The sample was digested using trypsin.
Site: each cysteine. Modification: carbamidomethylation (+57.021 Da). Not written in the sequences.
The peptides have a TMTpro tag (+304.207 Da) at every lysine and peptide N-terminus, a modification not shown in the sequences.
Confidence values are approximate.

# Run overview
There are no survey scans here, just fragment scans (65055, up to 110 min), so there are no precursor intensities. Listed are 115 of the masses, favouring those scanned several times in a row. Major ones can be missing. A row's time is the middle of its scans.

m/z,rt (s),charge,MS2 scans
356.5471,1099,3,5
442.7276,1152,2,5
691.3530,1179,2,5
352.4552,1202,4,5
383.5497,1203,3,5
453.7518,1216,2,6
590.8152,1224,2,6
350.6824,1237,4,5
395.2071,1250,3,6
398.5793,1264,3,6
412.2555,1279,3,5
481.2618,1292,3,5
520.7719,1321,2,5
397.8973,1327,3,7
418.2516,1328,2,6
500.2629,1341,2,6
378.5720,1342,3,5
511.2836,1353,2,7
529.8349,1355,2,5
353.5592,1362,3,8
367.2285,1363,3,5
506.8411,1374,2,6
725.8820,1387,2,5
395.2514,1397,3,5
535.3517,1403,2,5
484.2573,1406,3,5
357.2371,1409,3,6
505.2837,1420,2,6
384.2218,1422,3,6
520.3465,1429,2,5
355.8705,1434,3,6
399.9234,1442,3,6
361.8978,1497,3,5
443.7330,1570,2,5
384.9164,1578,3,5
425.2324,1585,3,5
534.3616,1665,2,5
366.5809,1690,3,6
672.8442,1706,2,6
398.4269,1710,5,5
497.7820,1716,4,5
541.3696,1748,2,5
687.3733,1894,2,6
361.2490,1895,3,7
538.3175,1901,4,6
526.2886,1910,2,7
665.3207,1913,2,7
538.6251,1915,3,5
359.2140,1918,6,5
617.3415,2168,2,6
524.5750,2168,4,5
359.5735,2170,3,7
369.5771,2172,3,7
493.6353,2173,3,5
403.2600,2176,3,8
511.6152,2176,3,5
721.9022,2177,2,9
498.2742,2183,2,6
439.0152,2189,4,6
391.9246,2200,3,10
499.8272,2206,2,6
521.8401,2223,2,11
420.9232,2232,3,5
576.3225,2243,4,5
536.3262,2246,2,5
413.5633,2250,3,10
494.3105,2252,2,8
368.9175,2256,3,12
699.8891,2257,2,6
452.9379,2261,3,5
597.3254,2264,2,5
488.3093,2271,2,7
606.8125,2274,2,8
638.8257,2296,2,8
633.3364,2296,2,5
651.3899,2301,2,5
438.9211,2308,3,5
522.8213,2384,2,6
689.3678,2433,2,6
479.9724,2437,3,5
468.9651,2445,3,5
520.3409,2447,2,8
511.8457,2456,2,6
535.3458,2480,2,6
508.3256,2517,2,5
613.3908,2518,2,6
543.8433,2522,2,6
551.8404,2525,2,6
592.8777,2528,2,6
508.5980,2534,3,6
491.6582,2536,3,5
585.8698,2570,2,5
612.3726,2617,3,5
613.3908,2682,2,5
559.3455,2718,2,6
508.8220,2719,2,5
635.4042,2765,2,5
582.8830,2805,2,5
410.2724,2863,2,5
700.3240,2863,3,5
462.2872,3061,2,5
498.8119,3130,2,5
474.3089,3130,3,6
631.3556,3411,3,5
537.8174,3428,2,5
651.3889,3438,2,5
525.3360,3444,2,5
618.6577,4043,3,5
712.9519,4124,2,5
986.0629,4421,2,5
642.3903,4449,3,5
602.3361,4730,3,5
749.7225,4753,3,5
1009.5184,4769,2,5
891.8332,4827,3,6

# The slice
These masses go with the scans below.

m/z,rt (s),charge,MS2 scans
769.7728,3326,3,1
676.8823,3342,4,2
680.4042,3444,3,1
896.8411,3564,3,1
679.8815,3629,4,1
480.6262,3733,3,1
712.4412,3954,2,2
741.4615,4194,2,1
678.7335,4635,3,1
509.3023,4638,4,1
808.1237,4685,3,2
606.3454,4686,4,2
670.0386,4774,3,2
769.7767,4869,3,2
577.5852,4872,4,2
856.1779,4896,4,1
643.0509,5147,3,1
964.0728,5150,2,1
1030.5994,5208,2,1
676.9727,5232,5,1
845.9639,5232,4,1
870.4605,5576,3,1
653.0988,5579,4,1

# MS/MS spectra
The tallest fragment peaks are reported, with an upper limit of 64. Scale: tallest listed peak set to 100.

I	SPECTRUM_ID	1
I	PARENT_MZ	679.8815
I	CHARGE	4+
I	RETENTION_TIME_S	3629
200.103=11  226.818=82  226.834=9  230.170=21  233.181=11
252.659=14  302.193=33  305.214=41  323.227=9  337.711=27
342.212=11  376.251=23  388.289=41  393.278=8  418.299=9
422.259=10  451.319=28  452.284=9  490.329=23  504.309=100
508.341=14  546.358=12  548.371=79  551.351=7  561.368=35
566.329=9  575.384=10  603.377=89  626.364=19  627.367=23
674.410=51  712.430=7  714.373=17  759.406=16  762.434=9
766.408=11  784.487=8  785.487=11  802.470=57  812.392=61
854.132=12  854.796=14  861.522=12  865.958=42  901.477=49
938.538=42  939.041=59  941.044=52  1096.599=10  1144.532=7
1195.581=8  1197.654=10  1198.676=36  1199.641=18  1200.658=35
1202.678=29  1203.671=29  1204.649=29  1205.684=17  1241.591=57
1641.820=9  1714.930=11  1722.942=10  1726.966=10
Shortlist:
  AQVAQIAGKPS[Formyl]SEVSMIHAR (prob. 35%)
  AQVAQIAGKPSS[Formyl]EVSMIHAR (prob. 35%)
  AQVAQIAGKPSSEVS[Formyl]MIHAR (prob. 10%)
The fragments leave the site open.
Peak identities for the leading candidate: 305.214 is whole tag | 376.251 is b(1)+ | 504.309 is b(2)+ | 561.368 is int. AGK | 575.384 is a(3)+ | 603.377 is b(3)+ | 674.410 is b(4)+ | 714.373 is y(6)+ | 802.470 is b(5)+ | 865.958 is y(13)++ | 901.477 is y(14)++ | 1144.532 is y(10)+ | 1241.591 is y(11)+

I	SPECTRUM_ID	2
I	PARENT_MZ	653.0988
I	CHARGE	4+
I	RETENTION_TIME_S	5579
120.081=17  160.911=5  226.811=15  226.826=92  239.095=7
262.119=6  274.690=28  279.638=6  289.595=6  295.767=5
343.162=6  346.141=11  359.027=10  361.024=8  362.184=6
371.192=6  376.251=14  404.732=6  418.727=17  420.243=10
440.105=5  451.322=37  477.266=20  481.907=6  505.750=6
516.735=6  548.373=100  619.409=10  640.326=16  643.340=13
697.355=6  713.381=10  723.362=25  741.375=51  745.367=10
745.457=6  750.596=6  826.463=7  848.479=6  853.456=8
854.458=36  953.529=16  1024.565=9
Shortlist:
  DYGTIVANFESFINDAPK (prob. 99%)
Peak identities: 120.081 is F immonium | 262.119 is int. NF | 274.690 is y(2)++ | 343.162 is int. IND | 420.243 is b(1)+ | 451.322 is y(1)+ | 548.373 is y(2)+ | 619.409 is y(3)+ | 640.326 is b(3)+ | 713.381 is a(4)+ | 723.362 is b(4)-H2O+ | 741.375 is b(4)+ | 826.463 is a(5)+ | 848.479 is y(5)+ | 854.458 is b(5)+ | 953.529 is b(6)+ | 1024.565 is b(7)+

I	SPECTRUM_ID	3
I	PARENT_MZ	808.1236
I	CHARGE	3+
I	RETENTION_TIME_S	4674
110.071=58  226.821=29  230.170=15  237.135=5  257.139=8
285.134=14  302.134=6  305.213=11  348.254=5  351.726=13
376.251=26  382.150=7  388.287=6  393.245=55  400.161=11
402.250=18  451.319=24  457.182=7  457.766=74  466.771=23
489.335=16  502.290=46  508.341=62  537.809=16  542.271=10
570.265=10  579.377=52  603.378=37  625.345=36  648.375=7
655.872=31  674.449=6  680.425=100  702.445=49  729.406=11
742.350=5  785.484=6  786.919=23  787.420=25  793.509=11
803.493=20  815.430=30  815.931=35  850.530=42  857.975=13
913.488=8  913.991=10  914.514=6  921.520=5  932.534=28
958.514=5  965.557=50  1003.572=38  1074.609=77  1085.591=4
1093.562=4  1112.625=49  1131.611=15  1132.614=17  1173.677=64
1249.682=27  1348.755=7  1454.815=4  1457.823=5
Shortlist:
  ALNVTEAAVHFDGITAGK (prob. 99%)
Peak identities: 110.071 is H immonium | 237.135 is int. VH | 257.139 is int. HF-CO | 285.134 is int. HF | 302.134 is int. TEA | 305.213 is whole tag | 348.254 is a(1)+ | 376.251 is b(1)+ | 400.161 is int. HFD | 451.319 is y(1)+ | 457.182 is int. HFDG | 489.335 is b(2)+ | 508.341 is y(2)+ | 579.377 is y(3)+ | 603.378 is b(3)+ | 625.345 is y(9)++ | 655.872 is b(10)++ | 674.449 is a(4)+ | 680.425 is y(4)+ | 702.445 is b(4)+ | 729.406 is b(11)++ | 785.484 is b(5)-H2O+ | 786.919 is b(12)++ | 787.420 is b(12)++ M+1 | 793.509 is y(5)+ | 803.493 is b(5)+ | 815.430 is b(13)++ | 815.931 is b(13)++ M+1 | 850.530 is y(6)+ | 913.488 is b(15)-H2O++ | 913.991 is b(15)-H2O++ M+1 | 932.534 is b(6)+ | 958.514 is y(16)-H2O++ | 965.557 is y(7)+ | 1003.572 is b(7)+ | 1074.609 is b(8)+ | 1112.625 is y(8)+ | 1173.677 is b(9)+ | 1249.682 is y(9)+ | 1348.755 is y(10)+

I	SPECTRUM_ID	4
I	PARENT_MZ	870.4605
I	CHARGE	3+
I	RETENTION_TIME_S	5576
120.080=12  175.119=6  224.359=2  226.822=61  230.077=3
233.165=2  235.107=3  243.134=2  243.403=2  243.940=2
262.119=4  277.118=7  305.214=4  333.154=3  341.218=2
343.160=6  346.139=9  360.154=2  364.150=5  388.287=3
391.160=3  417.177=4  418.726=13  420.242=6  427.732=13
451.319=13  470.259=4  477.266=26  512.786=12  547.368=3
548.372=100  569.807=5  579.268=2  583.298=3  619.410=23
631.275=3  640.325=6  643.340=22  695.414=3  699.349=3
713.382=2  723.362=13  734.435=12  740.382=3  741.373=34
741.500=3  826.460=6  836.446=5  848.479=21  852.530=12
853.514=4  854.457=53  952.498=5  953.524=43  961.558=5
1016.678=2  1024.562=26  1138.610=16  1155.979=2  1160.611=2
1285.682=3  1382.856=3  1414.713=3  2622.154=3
The same neutral mass as scan 2, at another charge and at about the same time. The peaks in common include that scan's b(4)+, b(5)+, b(6)+, b(7)+, y(1)+, y(2)+, y(3)+ and y(5)+.
Shortlist:
  DYGTIVANFESFINDAPK (prob. 99%)
Peak identities: 120.080 is F immonium | 230.077 is int. ND | 235.107 is int. SF | 262.119 is int. NF | 277.118 is int. FE | 305.214 is whole tag | 333.154 is int. ANF | 343.160 is int. IND | 346.139 is int. FES-H2O | 364.150 is int. FES | 391.160 is int. NFE | 420.242 is b(1)+ | 451.319 is y(1)+ | 548.372 is y(2)+ | 583.298 is b(2)+ | 619.410 is y(3)+ | 640.325 is b(3)+ | 713.382 is a(4)+ | 723.362 is b(4)-H2O+ | 734.435 is y(4)+ | 741.373 is b(4)+ | 826.460 is a(5)+ | 836.446 is b(5)-H2O+ | 848.479 is y(5)+ | 854.457 is b(5)+ | 953.524 is b(6)+ | 961.558 is y(6)+ | 1024.562 is b(7)+ | 1138.610 is b(8)+ | 1285.682 is b(9)+ | 1414.713 is b(10)+

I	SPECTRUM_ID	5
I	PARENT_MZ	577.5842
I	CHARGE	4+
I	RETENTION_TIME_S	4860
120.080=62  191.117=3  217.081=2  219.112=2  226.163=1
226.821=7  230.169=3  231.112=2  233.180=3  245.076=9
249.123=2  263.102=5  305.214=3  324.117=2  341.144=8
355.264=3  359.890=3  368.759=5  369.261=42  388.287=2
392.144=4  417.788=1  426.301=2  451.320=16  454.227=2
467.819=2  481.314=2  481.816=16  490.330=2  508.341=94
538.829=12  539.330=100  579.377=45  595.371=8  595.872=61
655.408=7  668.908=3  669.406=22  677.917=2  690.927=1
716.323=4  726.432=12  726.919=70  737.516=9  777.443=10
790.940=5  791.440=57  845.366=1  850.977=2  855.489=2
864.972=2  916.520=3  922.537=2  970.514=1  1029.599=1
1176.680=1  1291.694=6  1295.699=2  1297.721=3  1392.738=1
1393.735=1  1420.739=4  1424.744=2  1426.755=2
Shortlist:
  KPQDLFDEFAGK (prob. 99%)
Peak identities: 120.080 is F immonium | 191.117 is int. FA-CO | 217.081 is int. DE-CO | 219.112 is int. FA | 226.163 is y(1)++ | 245.076 is int. DE | 263.102 is int. FD | 305.214 is whole tag | 341.144 is int. PQD | 369.261 is b(1)++ | 392.144 is int. FDE | 417.788 is b(2)++ | 451.320 is y(1)+ | 454.227 is int. PQDL | 481.816 is b(3)++ | 490.330 is y(2)-H2O+ | 508.341 is y(2)+ | 539.330 is b(4)++ | 579.377 is y(3)+ | 595.872 is b(5)++ | 669.406 is b(6)++ | 716.323 is int. PQDLFD | 726.919 is b(7)++ | 737.516 is b(1)+ | 791.440 is b(8)++ | 855.489 is y(5)+ | 864.972 is b(9)++ | 970.514 is y(6)+

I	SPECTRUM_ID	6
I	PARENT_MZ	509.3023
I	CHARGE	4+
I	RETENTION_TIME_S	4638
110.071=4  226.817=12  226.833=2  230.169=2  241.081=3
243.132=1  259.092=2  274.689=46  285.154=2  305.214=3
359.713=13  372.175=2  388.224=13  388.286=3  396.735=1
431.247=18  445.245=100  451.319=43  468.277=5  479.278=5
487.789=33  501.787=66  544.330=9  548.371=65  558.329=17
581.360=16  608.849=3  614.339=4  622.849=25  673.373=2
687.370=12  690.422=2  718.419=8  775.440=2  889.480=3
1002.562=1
Shortlist:
  YLHGNLLEELPK (prob. 99%)
Peak identities: 110.071 is H immonium | 241.081 is int. EE-H2O | 243.132 is int. LE | 259.092 is int. EE | 274.689 is y(2)++ | 285.154 is int. GNL | 305.214 is whole tag | 359.713 is b(3)++ | 372.175 is int. LEE | 388.224 is b(4)++ | 445.245 is b(5)++ | 451.319 is y(1)+ | 468.277 is b(1)+ | 501.787 is b(6)++ | 548.371 is y(2)+ | 558.329 is b(7)++ | 581.360 is b(2)+ | 614.339 is b(8)-NH3++ | 622.849 is b(8)++ | 687.370 is b(9)++ | 690.422 is a(3)+ | 718.419 is b(3)+ | 775.440 is b(4)+ | 889.480 is b(5)+ | 1002.562 is b(6)+

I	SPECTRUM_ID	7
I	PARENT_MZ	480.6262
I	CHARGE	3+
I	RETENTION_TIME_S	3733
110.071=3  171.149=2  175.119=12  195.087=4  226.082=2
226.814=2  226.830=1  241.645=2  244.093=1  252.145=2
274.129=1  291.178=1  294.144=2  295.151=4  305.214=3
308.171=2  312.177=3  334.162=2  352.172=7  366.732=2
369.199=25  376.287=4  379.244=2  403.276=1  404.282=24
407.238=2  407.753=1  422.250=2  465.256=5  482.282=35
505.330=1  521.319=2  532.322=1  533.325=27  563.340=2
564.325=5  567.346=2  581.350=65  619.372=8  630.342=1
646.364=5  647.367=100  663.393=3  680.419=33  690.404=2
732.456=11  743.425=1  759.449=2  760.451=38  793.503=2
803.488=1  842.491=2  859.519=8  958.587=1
Shortlist:
  VENIVVLGHR (prob. 99%)
Peak identities: 110.071 is H immonium | 175.119 is y(1)+ | 195.087 is int. GH | 226.082 is int. EN-H2O | 241.645 is y(4)++ | 244.093 is int. EN | 291.178 is y(5)++ | 295.151 is y(2)-NH3+ | 305.214 is whole tag | 308.171 is int. LGH | 312.177 is y(2)+ | 352.172 is y(3)-NH3+ | 369.199 is y(3)+ | 376.287 is a(1)+ | 404.282 is b(1)+ | 407.238 is int. VLGH | 465.256 is y(4)-NH3+ | 482.282 is y(4)+ | 505.330 is a(2)+ | 533.325 is b(2)+ | 564.325 is y(5)-NH3+ | 581.350 is y(5)+ | 619.372 is a(3)+ | 630.342 is b(3)-NH3+ | 647.367 is b(3)+ | 663.393 is y(6)-NH3+ | 680.419 is y(6)+ | 732.456 is a(4)+ | 743.425 is b(4)-NH3+ | 760.451 is b(4)+ | 793.503 is y(7)+ | 842.491 is b(5)-NH3+ | 859.519 is b(5)+ | 958.587 is b(6)+

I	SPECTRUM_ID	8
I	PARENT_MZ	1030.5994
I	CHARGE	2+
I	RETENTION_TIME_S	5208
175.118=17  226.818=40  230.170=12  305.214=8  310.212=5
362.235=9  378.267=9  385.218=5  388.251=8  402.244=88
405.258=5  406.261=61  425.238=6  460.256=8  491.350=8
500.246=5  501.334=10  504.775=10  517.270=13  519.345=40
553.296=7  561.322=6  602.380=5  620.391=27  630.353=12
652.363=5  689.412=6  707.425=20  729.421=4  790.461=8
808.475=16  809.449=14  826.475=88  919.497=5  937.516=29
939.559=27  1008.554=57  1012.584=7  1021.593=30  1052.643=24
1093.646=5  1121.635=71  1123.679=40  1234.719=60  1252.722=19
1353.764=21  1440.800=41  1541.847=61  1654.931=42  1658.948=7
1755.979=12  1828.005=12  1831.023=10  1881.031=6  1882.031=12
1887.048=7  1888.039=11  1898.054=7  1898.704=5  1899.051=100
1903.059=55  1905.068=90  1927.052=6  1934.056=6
Shortlist:
  TITSTEALLPVLDQVR (prob. 99%)
Peak identities: 175.118 is y(1)+ | 305.214 is whole tag | 310.212 is int. LPV | 378.267 is a(1)+ | 385.218 is y(3)-NH3+ | 402.244 is y(3)+ | 406.261 is b(1)+ | 425.238 is int. PVLD | 491.350 is a(2)+ | 500.246 is y(4)-NH3+ | 501.334 is b(2)-H2O+ | 517.270 is y(4)+ | 519.345 is b(2)+ | 553.296 is int. PVLDQ | 602.380 is b(3)-H2O+ | 620.391 is b(3)+ | 630.353 is y(5)+ | 652.363 is int. PVLDQV | 689.412 is b(4)-H2O+ | 707.425 is b(4)+ | 729.421 is y(6)+ | 790.461 is b(5)-H2O+ | 808.475 is b(5)+ | 809.449 is y(7)-NH3+ | 826.475 is y(7)+ | 919.497 is b(6)-H2O+ | 937.516 is b(6)+ | 939.559 is y(8)+ | 1008.554 is b(7)+ | 1021.593 is precursor-H2O++ | 1052.643 is y(9)+ | 1093.646 is a(8)+ | 1121.635 is b(8)+ | 1123.679 is y(10)+ | 1234.719 is b(9)+ | 1252.722 is y(11)+ | 1353.764 is y(12)+ | 1440.800 is y(13)+ | 1541.847 is y(14)+ | 1654.931 is y(15)+ | 1658.948 is b(13)+

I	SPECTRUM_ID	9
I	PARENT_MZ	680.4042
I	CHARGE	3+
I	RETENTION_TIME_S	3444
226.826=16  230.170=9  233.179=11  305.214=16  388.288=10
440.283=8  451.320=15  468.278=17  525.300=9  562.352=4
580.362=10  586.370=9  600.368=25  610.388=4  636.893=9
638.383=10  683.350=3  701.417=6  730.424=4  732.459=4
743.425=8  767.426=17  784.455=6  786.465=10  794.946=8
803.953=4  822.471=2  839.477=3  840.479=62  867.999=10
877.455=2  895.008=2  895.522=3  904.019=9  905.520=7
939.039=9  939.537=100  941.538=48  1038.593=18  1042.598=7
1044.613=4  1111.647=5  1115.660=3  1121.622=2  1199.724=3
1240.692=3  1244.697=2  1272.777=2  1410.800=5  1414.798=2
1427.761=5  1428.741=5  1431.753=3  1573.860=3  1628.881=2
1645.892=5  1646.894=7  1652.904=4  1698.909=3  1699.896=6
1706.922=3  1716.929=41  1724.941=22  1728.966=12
Shortlist:
  YGIEKPYEK (prob. 99%)
Peak identities: 305.214 is whole tag | 440.283 is a(1)+ | 451.320 is y(1)+ | 468.278 is b(1)+ | 525.300 is b(2)+ | 562.352 is y(2)-H2O+ | 580.362 is y(2)+ | 600.368 is b(5)++ | 610.388 is a(3)+ | 636.893 is y(5)++ | 638.383 is b(3)+ | 701.417 is y(6)++ | 730.424 is b(7)++ | 732.459 is int. GIEK | 743.425 is y(3)+ | 767.426 is b(4)+ | 786.465 is y(8)++ | 794.946 is b(8)++ | 822.471 is y(4)-H2O+ | 840.479 is y(4)+ | 1199.724 is b(5)+ | 1272.777 is y(5)+

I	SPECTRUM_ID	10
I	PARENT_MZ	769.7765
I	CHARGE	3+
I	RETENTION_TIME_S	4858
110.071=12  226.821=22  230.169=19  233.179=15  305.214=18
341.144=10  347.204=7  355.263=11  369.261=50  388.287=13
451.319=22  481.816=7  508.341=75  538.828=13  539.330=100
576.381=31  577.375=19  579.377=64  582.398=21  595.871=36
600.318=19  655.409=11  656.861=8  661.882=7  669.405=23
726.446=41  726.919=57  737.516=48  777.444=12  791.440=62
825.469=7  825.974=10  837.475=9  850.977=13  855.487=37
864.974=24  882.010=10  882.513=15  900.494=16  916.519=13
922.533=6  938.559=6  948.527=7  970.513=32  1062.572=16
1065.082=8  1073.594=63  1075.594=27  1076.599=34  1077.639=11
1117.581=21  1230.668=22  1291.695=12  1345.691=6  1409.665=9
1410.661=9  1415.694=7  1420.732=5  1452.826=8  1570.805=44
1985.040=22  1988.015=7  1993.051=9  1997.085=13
Same neutral mass as scan 5, at another charge and at about the same time. The peaks in common include scan 5's b(7)++, b(8)++, b(9)++, y(1)+, y(2)+, y(3)+, y(5)+ and y(6)+.
Shortlist:
  KPQDLFDEFAGK (prob. 99%)
Peak identities: 305.214 is whole tag | 341.144 is int. PQD | 369.261 is b(1)++ | 451.319 is y(1)+ | 481.816 is b(3)++ | 508.341 is y(2)+ | 539.330 is b(4)++ | 579.377 is y(3)+ | 595.871 is b(5)++ | 669.405 is b(6)++ | 726.446 is y(4)+ | 726.919 is b(7)++ | 737.516 is b(1)+ | 791.440 is b(8)++ | 837.475 is y(5)-H2O+ | 855.487 is y(5)+ | 864.974 is b(9)++ | 900.494 is b(10)++ | 970.513 is y(6)+ | 1117.581 is y(7)+ | 1230.668 is y(8)+ | 1345.691 is y(9)+ | 1452.826 is b(7)+ | 1570.805 is y(11)+

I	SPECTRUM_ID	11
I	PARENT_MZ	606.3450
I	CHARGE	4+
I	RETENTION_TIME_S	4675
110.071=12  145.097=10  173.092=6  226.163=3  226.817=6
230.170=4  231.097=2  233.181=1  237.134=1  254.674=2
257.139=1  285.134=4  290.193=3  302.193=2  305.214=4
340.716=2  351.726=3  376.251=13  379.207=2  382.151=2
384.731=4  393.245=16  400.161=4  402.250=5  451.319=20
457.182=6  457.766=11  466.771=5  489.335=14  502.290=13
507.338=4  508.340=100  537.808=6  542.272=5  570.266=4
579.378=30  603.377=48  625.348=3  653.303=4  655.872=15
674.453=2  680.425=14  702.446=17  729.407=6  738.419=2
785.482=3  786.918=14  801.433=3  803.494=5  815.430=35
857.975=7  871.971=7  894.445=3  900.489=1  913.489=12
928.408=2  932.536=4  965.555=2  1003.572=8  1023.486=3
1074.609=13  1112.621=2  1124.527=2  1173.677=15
The same neutral mass as scan 3, at another charge and at about the same time. The peaks in common include scan 3's b(13)++, y(1)+, y(2)+, y(3)+, y(4)+, y(7)+, y(8)+ and y(9)++.
Shortlist:
  ALNVTEAAVHFDGITAGK (prob. 99%)
Peak identities: 110.071 is H immonium | 145.097 is int. TA-CO | 173.092 is int. TA | 226.163 is y(1)++ | 231.097 is int. TE | 237.134 is int. VH | 254.674 is y(2)++ | 257.139 is int. HF-CO | 285.134 is int. HF | 290.193 is y(3)++ | 305.214 is whole tag | 340.716 is y(4)++ | 376.251 is b(1)+ | 379.207 is int. AAVH | 400.161 is int. HFD | 451.319 is y(1)+ | 457.182 is int. HFDG | 489.335 is b(2)+ | 508.340 is y(2)+ | 579.378 is y(3)+ | 603.377 is b(3)+ | 625.348 is y(9)++ | 655.872 is b(10)++ | 674.453 is a(4)+ | 680.425 is y(4)+ | 702.446 is b(4)+ | 729.407 is b(11)++ | 785.482 is b(5)-H2O+ | 786.918 is b(12)++ | 801.433 is y(13)-H2O++ | 803.494 is b(5)+ | 815.430 is b(13)++ | 871.971 is b(14)++ | 913.489 is b(15)-H2O++ | 932.536 is b(6)+ | 965.555 is y(7)+ | 1003.572 is b(7)+ | 1074.609 is b(8)+ | 1112.621 is y(8)+ | 1173.677 is b(9)+

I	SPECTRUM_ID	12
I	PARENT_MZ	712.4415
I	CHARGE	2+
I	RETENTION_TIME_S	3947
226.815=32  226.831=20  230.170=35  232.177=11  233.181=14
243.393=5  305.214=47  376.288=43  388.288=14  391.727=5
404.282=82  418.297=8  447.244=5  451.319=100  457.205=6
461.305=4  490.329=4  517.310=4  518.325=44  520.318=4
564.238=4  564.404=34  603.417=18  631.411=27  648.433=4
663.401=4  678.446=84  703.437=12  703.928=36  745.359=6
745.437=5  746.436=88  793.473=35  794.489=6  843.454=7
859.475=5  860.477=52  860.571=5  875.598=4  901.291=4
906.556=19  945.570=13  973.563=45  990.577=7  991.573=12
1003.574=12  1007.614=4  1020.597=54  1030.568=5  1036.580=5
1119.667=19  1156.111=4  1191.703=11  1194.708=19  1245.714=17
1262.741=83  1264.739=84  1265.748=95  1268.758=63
Shortlist:
  VNLDNLK (prob. 99%)
Peak identities: 305.214 is whole tag | 376.288 is a(1)+ | 404.282 is b(1)+ | 451.319 is y(1)+ | 457.205 is int. NLDN | 490.329 is a(2)+ | 518.325 is b(2)+ | 564.404 is y(2)+ | 603.417 is a(3)+ | 631.411 is b(3)+ | 678.446 is y(3)+ | 703.437 is precursor-H2O++ | 703.928 is precursor-NH3++ | 746.436 is b(4)+ | 793.473 is y(4)+ | 843.454 is b(5)-NH3+ | 860.477 is b(5)+ | 906.556 is y(5)+ | 945.570 is a(6)+ | 973.563 is b(6)+ | 1003.574 is y(6)-NH3+ | 1020.597 is y(6)+

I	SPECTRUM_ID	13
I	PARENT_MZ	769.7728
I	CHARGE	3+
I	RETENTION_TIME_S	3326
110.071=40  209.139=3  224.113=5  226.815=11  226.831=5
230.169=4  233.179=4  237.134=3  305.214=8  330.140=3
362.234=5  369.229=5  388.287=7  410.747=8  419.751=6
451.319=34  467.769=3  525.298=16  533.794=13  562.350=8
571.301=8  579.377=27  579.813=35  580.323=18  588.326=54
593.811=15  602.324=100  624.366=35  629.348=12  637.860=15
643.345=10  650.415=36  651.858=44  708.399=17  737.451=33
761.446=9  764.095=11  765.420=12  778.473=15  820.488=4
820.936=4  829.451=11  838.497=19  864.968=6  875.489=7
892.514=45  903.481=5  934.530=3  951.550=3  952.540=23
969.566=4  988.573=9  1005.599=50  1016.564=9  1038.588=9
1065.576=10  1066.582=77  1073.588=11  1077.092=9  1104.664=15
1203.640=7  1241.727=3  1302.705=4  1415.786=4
Shortlist:
  GYVLTNNHVINQAQK (prob. 99%)
Peak identities: 110.071 is H immonium | 209.139 is int. HV-CO | 237.134 is int. HV | 305.214 is whole tag | 330.140 is int. TNN | 362.234 is b(1)+ | 451.319 is y(1)+ | 525.298 is b(2)+ | 562.350 is y(2)-NH3+ | 579.377 is y(2)+ | 593.811 is b(8)-NH3++ | 602.324 is b(8)++ | 624.366 is b(3)+ | 643.345 is b(9)-NH3++ | 650.415 is y(3)+ | 651.858 is b(9)++ | 708.399 is b(10)++ | 737.451 is b(4)+ | 761.446 is y(4)-NH3+ | 764.095 is precursor-NH3+++ | 765.420 is b(11)++ | 778.473 is y(4)+ | 820.488 is b(5)-H2O+ | 820.936 is b(12)-NH3++ | 829.451 is b(12)++ | 838.497 is b(5)+ | 864.968 is b(13)++ | 875.489 is y(5)-NH3+ | 892.514 is y(5)+ | 934.530 is b(6)-H2O+ | 952.540 is b(6)+ | 988.573 is y(6)-NH3+ | 1005.599 is y(6)+ | 1038.588 is a(7)+ | 1066.582 is b(7)+ | 1104.664 is y(7)+ | 1203.640 is b(8)+ | 1241.727 is y(8)+ | 1302.705 is b(9)+ | 1415.786 is b(10)+

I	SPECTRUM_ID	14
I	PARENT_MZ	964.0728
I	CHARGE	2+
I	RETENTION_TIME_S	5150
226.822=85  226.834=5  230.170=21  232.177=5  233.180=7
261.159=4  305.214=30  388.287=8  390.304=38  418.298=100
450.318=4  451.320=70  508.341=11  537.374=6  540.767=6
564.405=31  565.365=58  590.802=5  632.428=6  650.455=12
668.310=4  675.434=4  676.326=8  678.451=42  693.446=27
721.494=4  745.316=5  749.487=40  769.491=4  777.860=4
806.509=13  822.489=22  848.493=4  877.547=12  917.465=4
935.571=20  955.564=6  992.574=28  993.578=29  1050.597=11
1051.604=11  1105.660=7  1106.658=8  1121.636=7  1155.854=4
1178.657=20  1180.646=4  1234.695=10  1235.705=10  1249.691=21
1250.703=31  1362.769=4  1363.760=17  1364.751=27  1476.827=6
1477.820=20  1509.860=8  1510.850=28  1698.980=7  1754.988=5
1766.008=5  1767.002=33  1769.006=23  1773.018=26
Shortlist:
  IFIAGADIEEIK (prob. 99%)
Peak identities: 261.159 is int. FI | 305.214 is whole tag | 390.304 is a(1)+ | 418.298 is b(1)+ | 451.320 is y(1)+ | 537.374 is a(2)+ | 564.405 is y(2)+ | 565.365 is b(2)+ | 650.455 is a(3)+ | 675.434 is y(3)-H2O+ | 678.451 is b(3)+ | 693.446 is y(3)+ | 721.494 is a(4)+ | 749.487 is b(4)+ | 806.509 is b(5)+ | 822.489 is y(4)+ | 877.547 is b(6)+ | 935.571 is y(5)+ | 955.564 is precursor-NH3++ | 992.574 is b(7)+ | 993.578 is b(7)+ M+1 | 1050.597 is y(6)+ | 1051.604 is y(6)+ M+1 | 1105.660 is b(8)+ | 1106.658 is b(8)+ M+1 | 1121.636 is y(7)+ | 1178.657 is y(8)+ | 1234.695 is b(9)+ | 1235.705 is b(9)+ M+1 | 1249.691 is y(9)+ | 1250.703 is y(9)+ M+1 | 1362.769 is y(10)+ | 1476.827 is b(11)+ | 1509.860 is y(11)+

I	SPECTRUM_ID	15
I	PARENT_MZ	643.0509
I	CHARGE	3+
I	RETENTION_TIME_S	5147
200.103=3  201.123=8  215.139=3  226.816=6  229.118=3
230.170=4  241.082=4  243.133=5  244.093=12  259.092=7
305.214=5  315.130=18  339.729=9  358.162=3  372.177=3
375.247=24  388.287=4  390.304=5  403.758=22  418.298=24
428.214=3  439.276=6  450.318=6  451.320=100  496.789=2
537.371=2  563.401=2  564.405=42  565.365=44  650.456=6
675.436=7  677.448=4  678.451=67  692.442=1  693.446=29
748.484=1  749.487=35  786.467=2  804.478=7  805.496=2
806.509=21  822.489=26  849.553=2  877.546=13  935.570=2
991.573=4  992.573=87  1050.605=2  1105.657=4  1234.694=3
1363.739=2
The same neutral mass as scan 14, in a different charge state and at about the same time. Recurring here: that scan's b(8)+, b(9)+, y(1)+, y(2)+, y(3)+, y(4)+, y(5)+ and y(6)+.
Shortlist:
  IFIAGADIEEIK (prob. 99%)
Peak identities: 200.103 is int. AGA | 201.123 is int. DI-CO | 215.139 is int. IE-CO | 229.118 is int. DI | 241.082 is int. EE-H2O | 243.133 is int. IE | 244.093 is int. GAD | 259.092 is int. EE | 305.214 is whole tag | 315.130 is int. AGAD | 358.162 is int. DIE | 372.177 is int. IEE | 390.304 is a(1)+ | 418.298 is b(1)+ | 451.320 is y(1)+ | 537.371 is a(2)+ | 564.405 is y(2)+ | 565.365 is b(2)+ | 650.456 is a(3)+ | 675.436 is y(3)-H2O+ | 678.451 is b(3)+ | 693.446 is y(3)+ | 749.487 is b(4)+ | 804.478 is y(4)-H2O+ | 806.509 is b(5)+ | 822.489 is y(4)+ | 849.553 is a(6)+ | 877.546 is b(6)+ | 935.570 is y(5)+ | 992.573 is b(7)+ | 1050.605 is y(6)+ | 1105.657 is b(8)+ | 1234.694 is b(9)+ | 1363.739 is b(10)+

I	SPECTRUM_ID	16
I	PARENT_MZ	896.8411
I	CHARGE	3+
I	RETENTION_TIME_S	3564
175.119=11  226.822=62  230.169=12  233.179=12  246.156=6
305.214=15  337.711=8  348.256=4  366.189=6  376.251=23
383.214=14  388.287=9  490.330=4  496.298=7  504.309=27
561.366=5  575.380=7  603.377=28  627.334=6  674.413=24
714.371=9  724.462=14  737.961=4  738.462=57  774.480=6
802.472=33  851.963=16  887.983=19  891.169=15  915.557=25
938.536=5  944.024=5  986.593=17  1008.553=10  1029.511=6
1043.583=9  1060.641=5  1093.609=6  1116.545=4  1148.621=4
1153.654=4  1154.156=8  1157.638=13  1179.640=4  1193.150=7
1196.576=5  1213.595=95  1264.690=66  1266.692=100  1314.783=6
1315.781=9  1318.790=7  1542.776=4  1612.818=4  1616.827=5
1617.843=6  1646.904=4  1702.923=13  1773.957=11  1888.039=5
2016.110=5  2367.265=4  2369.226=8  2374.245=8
Shortlist:
  AQVAQIAGKPSSEVSMIHAR (prob. 99%)
Peak identities: 175.119 is y(1)+ | 246.156 is y(2)+ | 305.214 is whole tag | 348.256 is a(1)+ | 366.189 is y(3)-NH3+ | 376.251 is b(1)+ | 383.214 is y(3)+ | 490.330 is int. GK | 496.298 is y(4)+ | 504.309 is b(2)+ | 561.366 is int. AGK | 575.380 is a(3)+ | 603.377 is b(3)+ | 627.334 is y(5)+ | 674.413 is b(4)+ | 714.371 is y(6)+ | 738.462 is b(9)++ | 774.480 is a(5)+ | 802.472 is b(5)+ | 851.963 is y(13)++ | 891.169 is precursor-NH3+++ | 915.557 is b(6)+ | 938.536 is b(13)++ | 944.024 is y(15)++ | 986.593 is b(7)+ | 1029.511 is y(9)+ | 1116.545 is y(10)+ | 1148.621 is y(19)-NH3++ | 1153.654 is b(17)++ | 1154.156 is b(17)++ M+1 | 1196.576 is y(11)-NH3+ | 1213.595 is y(11)+ | 1702.923 is y(13)+ | 1773.957 is y(14)+

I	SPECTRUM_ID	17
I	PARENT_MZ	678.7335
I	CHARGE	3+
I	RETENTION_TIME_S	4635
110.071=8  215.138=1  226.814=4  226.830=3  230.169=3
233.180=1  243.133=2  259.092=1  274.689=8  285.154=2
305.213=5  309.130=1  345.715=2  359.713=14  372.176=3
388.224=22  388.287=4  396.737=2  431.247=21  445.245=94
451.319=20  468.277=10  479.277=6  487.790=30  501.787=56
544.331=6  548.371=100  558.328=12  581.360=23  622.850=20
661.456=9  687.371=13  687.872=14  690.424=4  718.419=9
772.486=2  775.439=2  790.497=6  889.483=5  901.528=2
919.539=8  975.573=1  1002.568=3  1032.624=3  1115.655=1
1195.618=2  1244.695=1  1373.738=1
Same neutral mass as scan 6, at another charge and at about the same time. The peaks in common include scan 6's b(6)+, b(6)++, b(7)++, b(8)++, b(9)++, y(1)+, y(2)+ and y(2)++.
Shortlist:
  YLHGNLLEELPK (prob. 99%)
Peak identities: 110.071 is H immonium | 215.138 is int. LE-CO | 243.133 is int. LE | 259.092 is int. EE | 274.689 is y(2)++ | 285.154 is int. GNL | 305.213 is whole tag | 309.130 is int. HGN | 359.713 is b(3)++ | 372.176 is int. LEE | 388.224 is b(4)++ | 445.245 is b(5)++ | 451.319 is y(1)+ | 468.277 is b(1)+ | 501.787 is b(6)++ | 548.371 is y(2)+ | 558.328 is b(7)++ | 581.360 is b(2)+ | 622.850 is b(8)++ | 661.456 is y(3)+ | 687.371 is b(9)++ | 687.872 is b(9)++ M+1 | 690.424 is a(3)+ | 718.419 is b(3)+ | 772.486 is y(4)-H2O+ | 775.439 is b(4)+ | 790.497 is y(4)+ | 889.483 is b(5)+ | 901.528 is y(5)-H2O+ | 919.539 is y(5)+ | 1002.568 is b(6)+ | 1032.624 is y(6)+ | 1115.655 is b(7)+ | 1244.695 is b(8)+ | 1373.738 is b(9)+

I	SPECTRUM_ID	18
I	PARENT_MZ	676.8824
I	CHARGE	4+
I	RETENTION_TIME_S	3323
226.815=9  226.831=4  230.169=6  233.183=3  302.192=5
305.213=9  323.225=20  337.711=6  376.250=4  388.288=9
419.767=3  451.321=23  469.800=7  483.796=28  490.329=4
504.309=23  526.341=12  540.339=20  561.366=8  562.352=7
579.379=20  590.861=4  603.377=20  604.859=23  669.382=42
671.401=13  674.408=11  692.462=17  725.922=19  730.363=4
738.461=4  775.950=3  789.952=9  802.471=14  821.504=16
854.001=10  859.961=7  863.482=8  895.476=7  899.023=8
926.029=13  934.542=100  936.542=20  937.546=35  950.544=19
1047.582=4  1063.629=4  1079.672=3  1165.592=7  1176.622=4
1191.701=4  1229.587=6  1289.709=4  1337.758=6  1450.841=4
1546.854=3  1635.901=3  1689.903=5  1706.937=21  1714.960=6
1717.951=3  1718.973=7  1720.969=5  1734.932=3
Relative to scan 16, this peptide measures about 16.00 Da heavier. Shared peaks include scan 16's b(1)+, b(2)+, b(3)+, b(4)+, b(5)+ and b(9)++. Moved by the same mass, divided by the ion's charge: scan 16's y(6)+ to 730.363, y(11)+ to 1229.587, y(13)++ to 859.961.
Shortlist:
  AQVAQIAGKPSSEVSM[Oxidation]IHAR (prob. 90%)
Peak identities: 305.213 is whole tag | 376.250 is b(1)+ | 504.309 is b(2)+ | 603.377 is b(3)+ | 674.408 is b(4)+ | 730.363 is y(6)+ | 738.461 is b(9)++ | 802.471 is b(5)+ | 821.504 is b(11)-H2O++ | 859.961 is y(13)++ | 863.482 is y(14)-CH4SO++ | 895.476 is y(14)++ | 1165.592 is y(11)-CH4SO+ | 1229.587 is y(11)+

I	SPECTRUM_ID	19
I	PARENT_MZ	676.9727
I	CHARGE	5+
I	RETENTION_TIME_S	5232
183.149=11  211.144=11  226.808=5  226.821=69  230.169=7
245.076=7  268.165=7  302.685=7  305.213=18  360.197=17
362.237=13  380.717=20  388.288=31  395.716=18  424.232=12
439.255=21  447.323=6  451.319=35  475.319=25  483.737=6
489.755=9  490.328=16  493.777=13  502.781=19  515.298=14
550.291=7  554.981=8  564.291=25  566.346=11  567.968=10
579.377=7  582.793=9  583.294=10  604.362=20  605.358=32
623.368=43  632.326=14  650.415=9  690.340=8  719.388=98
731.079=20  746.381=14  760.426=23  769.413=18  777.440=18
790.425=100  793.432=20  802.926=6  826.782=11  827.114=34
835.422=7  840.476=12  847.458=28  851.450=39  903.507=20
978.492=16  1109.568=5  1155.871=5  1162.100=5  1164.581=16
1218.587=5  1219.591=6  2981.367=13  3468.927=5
Shortlist:
  GIEDALTADGKPLLDVWMSHGDK (prob. 99%)
Peak identities: 183.149 is int. PL-CO | 211.144 is int. PL | 245.076 is int. ED | 305.213 is whole tag | 362.237 is b(1)+ | 380.717 is y(4)++ | 424.232 is y(5)++ | 439.255 is int. PLLD | 447.323 is a(2)+ | 451.319 is y(1)+ | 475.319 is b(2)+ | 489.755 is y(6)++ | 490.328 is int. GK | 566.346 is y(2)+ | 567.968 is y(12)+++ | 582.793 is y(7)++ | 583.294 is y(7)++ M+1 | 604.362 is b(3)+ | 605.358 is y(3)-H2O+ | 623.368 is y(3)+ | 632.326 is y(8)++ | 719.388 is b(4)+ | 731.079 is y(14)+++ | 746.381 is y(10)++ | 760.426 is y(4)+ | 769.413 is y(15)+++ | 790.425 is b(5)+ | 802.926 is y(11)++ | 826.782 is y(17)+++ | 840.476 is b(11)++ | 847.458 is y(5)+ | 851.450 is y(12)++ | 903.507 is b(6)+ | 978.492 is y(6)+ | 1164.581 is y(7)+

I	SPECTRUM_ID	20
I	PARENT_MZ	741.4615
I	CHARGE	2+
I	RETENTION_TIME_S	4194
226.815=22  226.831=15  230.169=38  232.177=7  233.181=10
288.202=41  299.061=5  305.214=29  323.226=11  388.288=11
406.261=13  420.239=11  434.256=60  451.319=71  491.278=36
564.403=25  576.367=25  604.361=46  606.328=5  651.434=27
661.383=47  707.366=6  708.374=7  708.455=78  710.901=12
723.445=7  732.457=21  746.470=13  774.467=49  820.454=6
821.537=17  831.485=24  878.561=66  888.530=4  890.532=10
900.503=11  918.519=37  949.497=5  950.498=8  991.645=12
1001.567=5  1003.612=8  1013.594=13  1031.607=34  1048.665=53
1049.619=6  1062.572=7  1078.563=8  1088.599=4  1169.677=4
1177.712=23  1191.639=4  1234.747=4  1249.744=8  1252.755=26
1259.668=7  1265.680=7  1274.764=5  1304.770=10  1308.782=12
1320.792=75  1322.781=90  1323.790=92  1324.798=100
Shortlist:
  EGLGLGSLK (prob. 99%)
Peak identities: 305.214 is whole tag | 406.261 is a(1)+ | 434.256 is b(1)+ | 451.319 is y(1)+ | 491.278 is b(2)+ | 564.403 is y(2)+ | 576.367 is a(3)+ | 604.361 is b(3)+ | 651.434 is y(3)+ | 661.383 is b(4)+ | 708.455 is y(4)+ | 732.457 is precursor-H2O++ | 746.470 is a(5)+ | 774.467 is b(5)+ | 821.537 is y(5)+ | 831.485 is b(6)+ | 878.561 is y(6)+ | 900.503 is b(7)-H2O+ | 918.519 is b(7)+ | 991.645 is y(7)+ | 1003.612 is a(8)+ | 1013.594 is b(8)-H2O+ | 1031.607 is b(8)+ | 1048.665 is y(8)+

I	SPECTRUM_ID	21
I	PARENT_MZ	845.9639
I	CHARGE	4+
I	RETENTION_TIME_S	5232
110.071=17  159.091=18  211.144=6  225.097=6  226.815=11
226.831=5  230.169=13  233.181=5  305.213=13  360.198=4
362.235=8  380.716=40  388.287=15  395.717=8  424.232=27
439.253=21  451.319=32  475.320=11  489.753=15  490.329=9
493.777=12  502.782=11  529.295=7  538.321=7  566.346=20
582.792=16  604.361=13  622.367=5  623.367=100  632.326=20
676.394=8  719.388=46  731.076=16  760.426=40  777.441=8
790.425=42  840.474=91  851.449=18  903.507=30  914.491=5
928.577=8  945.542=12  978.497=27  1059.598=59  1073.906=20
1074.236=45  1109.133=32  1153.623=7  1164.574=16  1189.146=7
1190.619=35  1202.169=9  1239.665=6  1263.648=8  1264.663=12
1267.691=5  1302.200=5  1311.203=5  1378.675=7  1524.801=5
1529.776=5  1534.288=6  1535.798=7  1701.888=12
Same neutral mass as scan 19, in a different charge state and at about the same time. The peaks in common include that scan's y(5)++, y(6)+, y(6)++, y(7)+, y(7)++, y(8)++, y(12)++ and y(14)+++.
Shortlist:
  GIEDALTADGKPLLDVWMSHGDK (prob. 99%)
Peak identities: 110.071 is H immonium | 159.091 is W immonium | 211.144 is int. PL | 225.097 is int. SH | 305.213 is whole tag | 362.235 is b(1)+ | 380.716 is y(4)++ | 424.232 is y(5)++ | 439.253 is int. PLLD | 451.319 is y(1)+ | 475.320 is b(2)+ | 489.753 is y(6)++ | 490.329 is int. GK | 538.321 is int. PLLDV | 566.346 is y(2)+ | 582.792 is y(7)++ | 604.361 is b(3)+ | 623.367 is y(3)+ | 632.326 is y(8)++ | 676.394 is int. ADGK | 719.388 is b(4)+ | 731.076 is y(14)+++ | 760.426 is y(4)+ | 790.425 is b(5)+ | 840.474 is b(11)++ | 851.449 is y(12)++ | 903.507 is b(6)+ | 945.542 is b(13)++ | 978.497 is y(6)+ | 1059.598 is b(15)++ | 1109.133 is b(16)++ | 1153.623 is y(15)++ | 1164.574 is y(7)+ | 1189.146 is y(16)++ | 1190.619 is b(9)+ | 1202.169 is b(17)++ | 1239.665 is y(17)++ | 1263.648 is y(8)+ | 1267.691 is b(18)++ | 1302.200 is b(19)-H2O++ | 1311.203 is b(19)++ | 1378.675 is y(9)+ | 1701.888 is y(12)+

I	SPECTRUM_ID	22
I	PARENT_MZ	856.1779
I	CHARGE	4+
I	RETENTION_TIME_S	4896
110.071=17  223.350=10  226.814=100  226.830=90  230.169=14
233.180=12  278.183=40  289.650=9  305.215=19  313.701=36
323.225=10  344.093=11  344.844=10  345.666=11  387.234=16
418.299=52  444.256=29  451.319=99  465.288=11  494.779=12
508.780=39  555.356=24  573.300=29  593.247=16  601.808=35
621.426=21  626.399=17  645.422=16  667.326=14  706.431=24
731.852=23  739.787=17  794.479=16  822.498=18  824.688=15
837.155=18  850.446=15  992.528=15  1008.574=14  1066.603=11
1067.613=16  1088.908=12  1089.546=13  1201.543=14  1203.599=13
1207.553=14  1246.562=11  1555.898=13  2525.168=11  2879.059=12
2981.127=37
Shortlist:
  IHAFNEEGMEPYPHGWDVWSNGIK (prob. 99%)
Peak identities: 110.071 is H immonium | 278.183 is b(2)++ | 305.215 is whole tag | 313.701 is b(3)++ | 387.234 is b(4)++ | 418.299 is b(1)+ | 444.256 is b(5)++ | 451.319 is y(1)+ | 508.780 is b(6)++ | 555.356 is b(2)+ | 573.300 is b(7)++ | 593.247 is int. PHGWD | 601.808 is b(8)++ | 621.426 is y(3)+ | 626.399 is b(3)+ | 667.326 is b(9)++ | 731.852 is b(10)++ | 822.498 is y(5)+ | 850.446 is y(12)++ | 1008.574 is y(6)+ | 1207.553 is b(18)++

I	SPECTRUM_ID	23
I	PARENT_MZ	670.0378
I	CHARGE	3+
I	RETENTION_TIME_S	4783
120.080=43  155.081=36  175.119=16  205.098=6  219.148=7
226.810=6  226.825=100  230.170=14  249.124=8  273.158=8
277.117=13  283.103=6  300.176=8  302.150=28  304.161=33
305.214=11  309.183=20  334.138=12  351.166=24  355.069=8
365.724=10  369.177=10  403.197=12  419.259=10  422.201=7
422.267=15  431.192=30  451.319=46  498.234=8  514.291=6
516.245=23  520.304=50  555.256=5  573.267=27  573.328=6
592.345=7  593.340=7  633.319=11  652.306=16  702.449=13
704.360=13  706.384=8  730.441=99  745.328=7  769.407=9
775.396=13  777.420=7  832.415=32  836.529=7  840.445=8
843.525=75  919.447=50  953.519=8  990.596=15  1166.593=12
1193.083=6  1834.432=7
Shortlist:
  NTPIIFVSGAATIDER (prob. 99%)
Peak identities: 120.080 is F immonium | 175.119 is y(1)+ | 304.161 is y(2)+ | 305.214 is whole tag | 419.259 is b(1)+ | 520.304 is b(2)+ | 633.319 is y(5)+ | 702.449 is a(4)+ | 704.360 is y(6)+ | 730.441 is b(4)+ | 775.396 is y(7)+ | 832.415 is y(8)+ | 843.525 is b(5)+ | 919.447 is y(9)+ | 990.596 is b(6)+

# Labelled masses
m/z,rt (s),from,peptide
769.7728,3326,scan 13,GYVLTNNHVINQAQK
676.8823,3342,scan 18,AQVAQIAGKPSSEVSM[Oxidation]IHAR
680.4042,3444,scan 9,YGIEKPYEK
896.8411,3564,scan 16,AQVAQIAGKPSSEVSMIHAR
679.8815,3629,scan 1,AQVAQIAGKPS[Formyl]SEVSMIHAR (only a guess)
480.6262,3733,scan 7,VENIVVLGHR
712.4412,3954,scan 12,VNLDNLK
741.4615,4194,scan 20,EGLGLGSLK
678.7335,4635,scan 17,YLHGNLLEELPK
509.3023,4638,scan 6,YLHGNLLEELPK
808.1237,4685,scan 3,ALNVTEAAVHFDGITAGK
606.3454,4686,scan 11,ALNVTEAAVHFDGITAGK
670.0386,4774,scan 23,NTPIIFVSGAATIDER
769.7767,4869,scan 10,KPQDLFDEFAGK
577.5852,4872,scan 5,KPQDLFDEFAGK
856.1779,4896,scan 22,IHAFNEEGMEPYPHGWDVWSNGIK
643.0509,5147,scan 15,IFIAGADIEEIK
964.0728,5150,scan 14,IFIAGADIEEIK
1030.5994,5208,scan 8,TITSTEALLPVLDQVR
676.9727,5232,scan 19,GIEDALTADGKPLLDVWMSHGDK
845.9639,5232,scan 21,GIEDALTADGKPLLDVWMSHGDK
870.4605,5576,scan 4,DYGTIVANFESFINDAPK
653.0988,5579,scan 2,DYGTIVANFESFINDAPK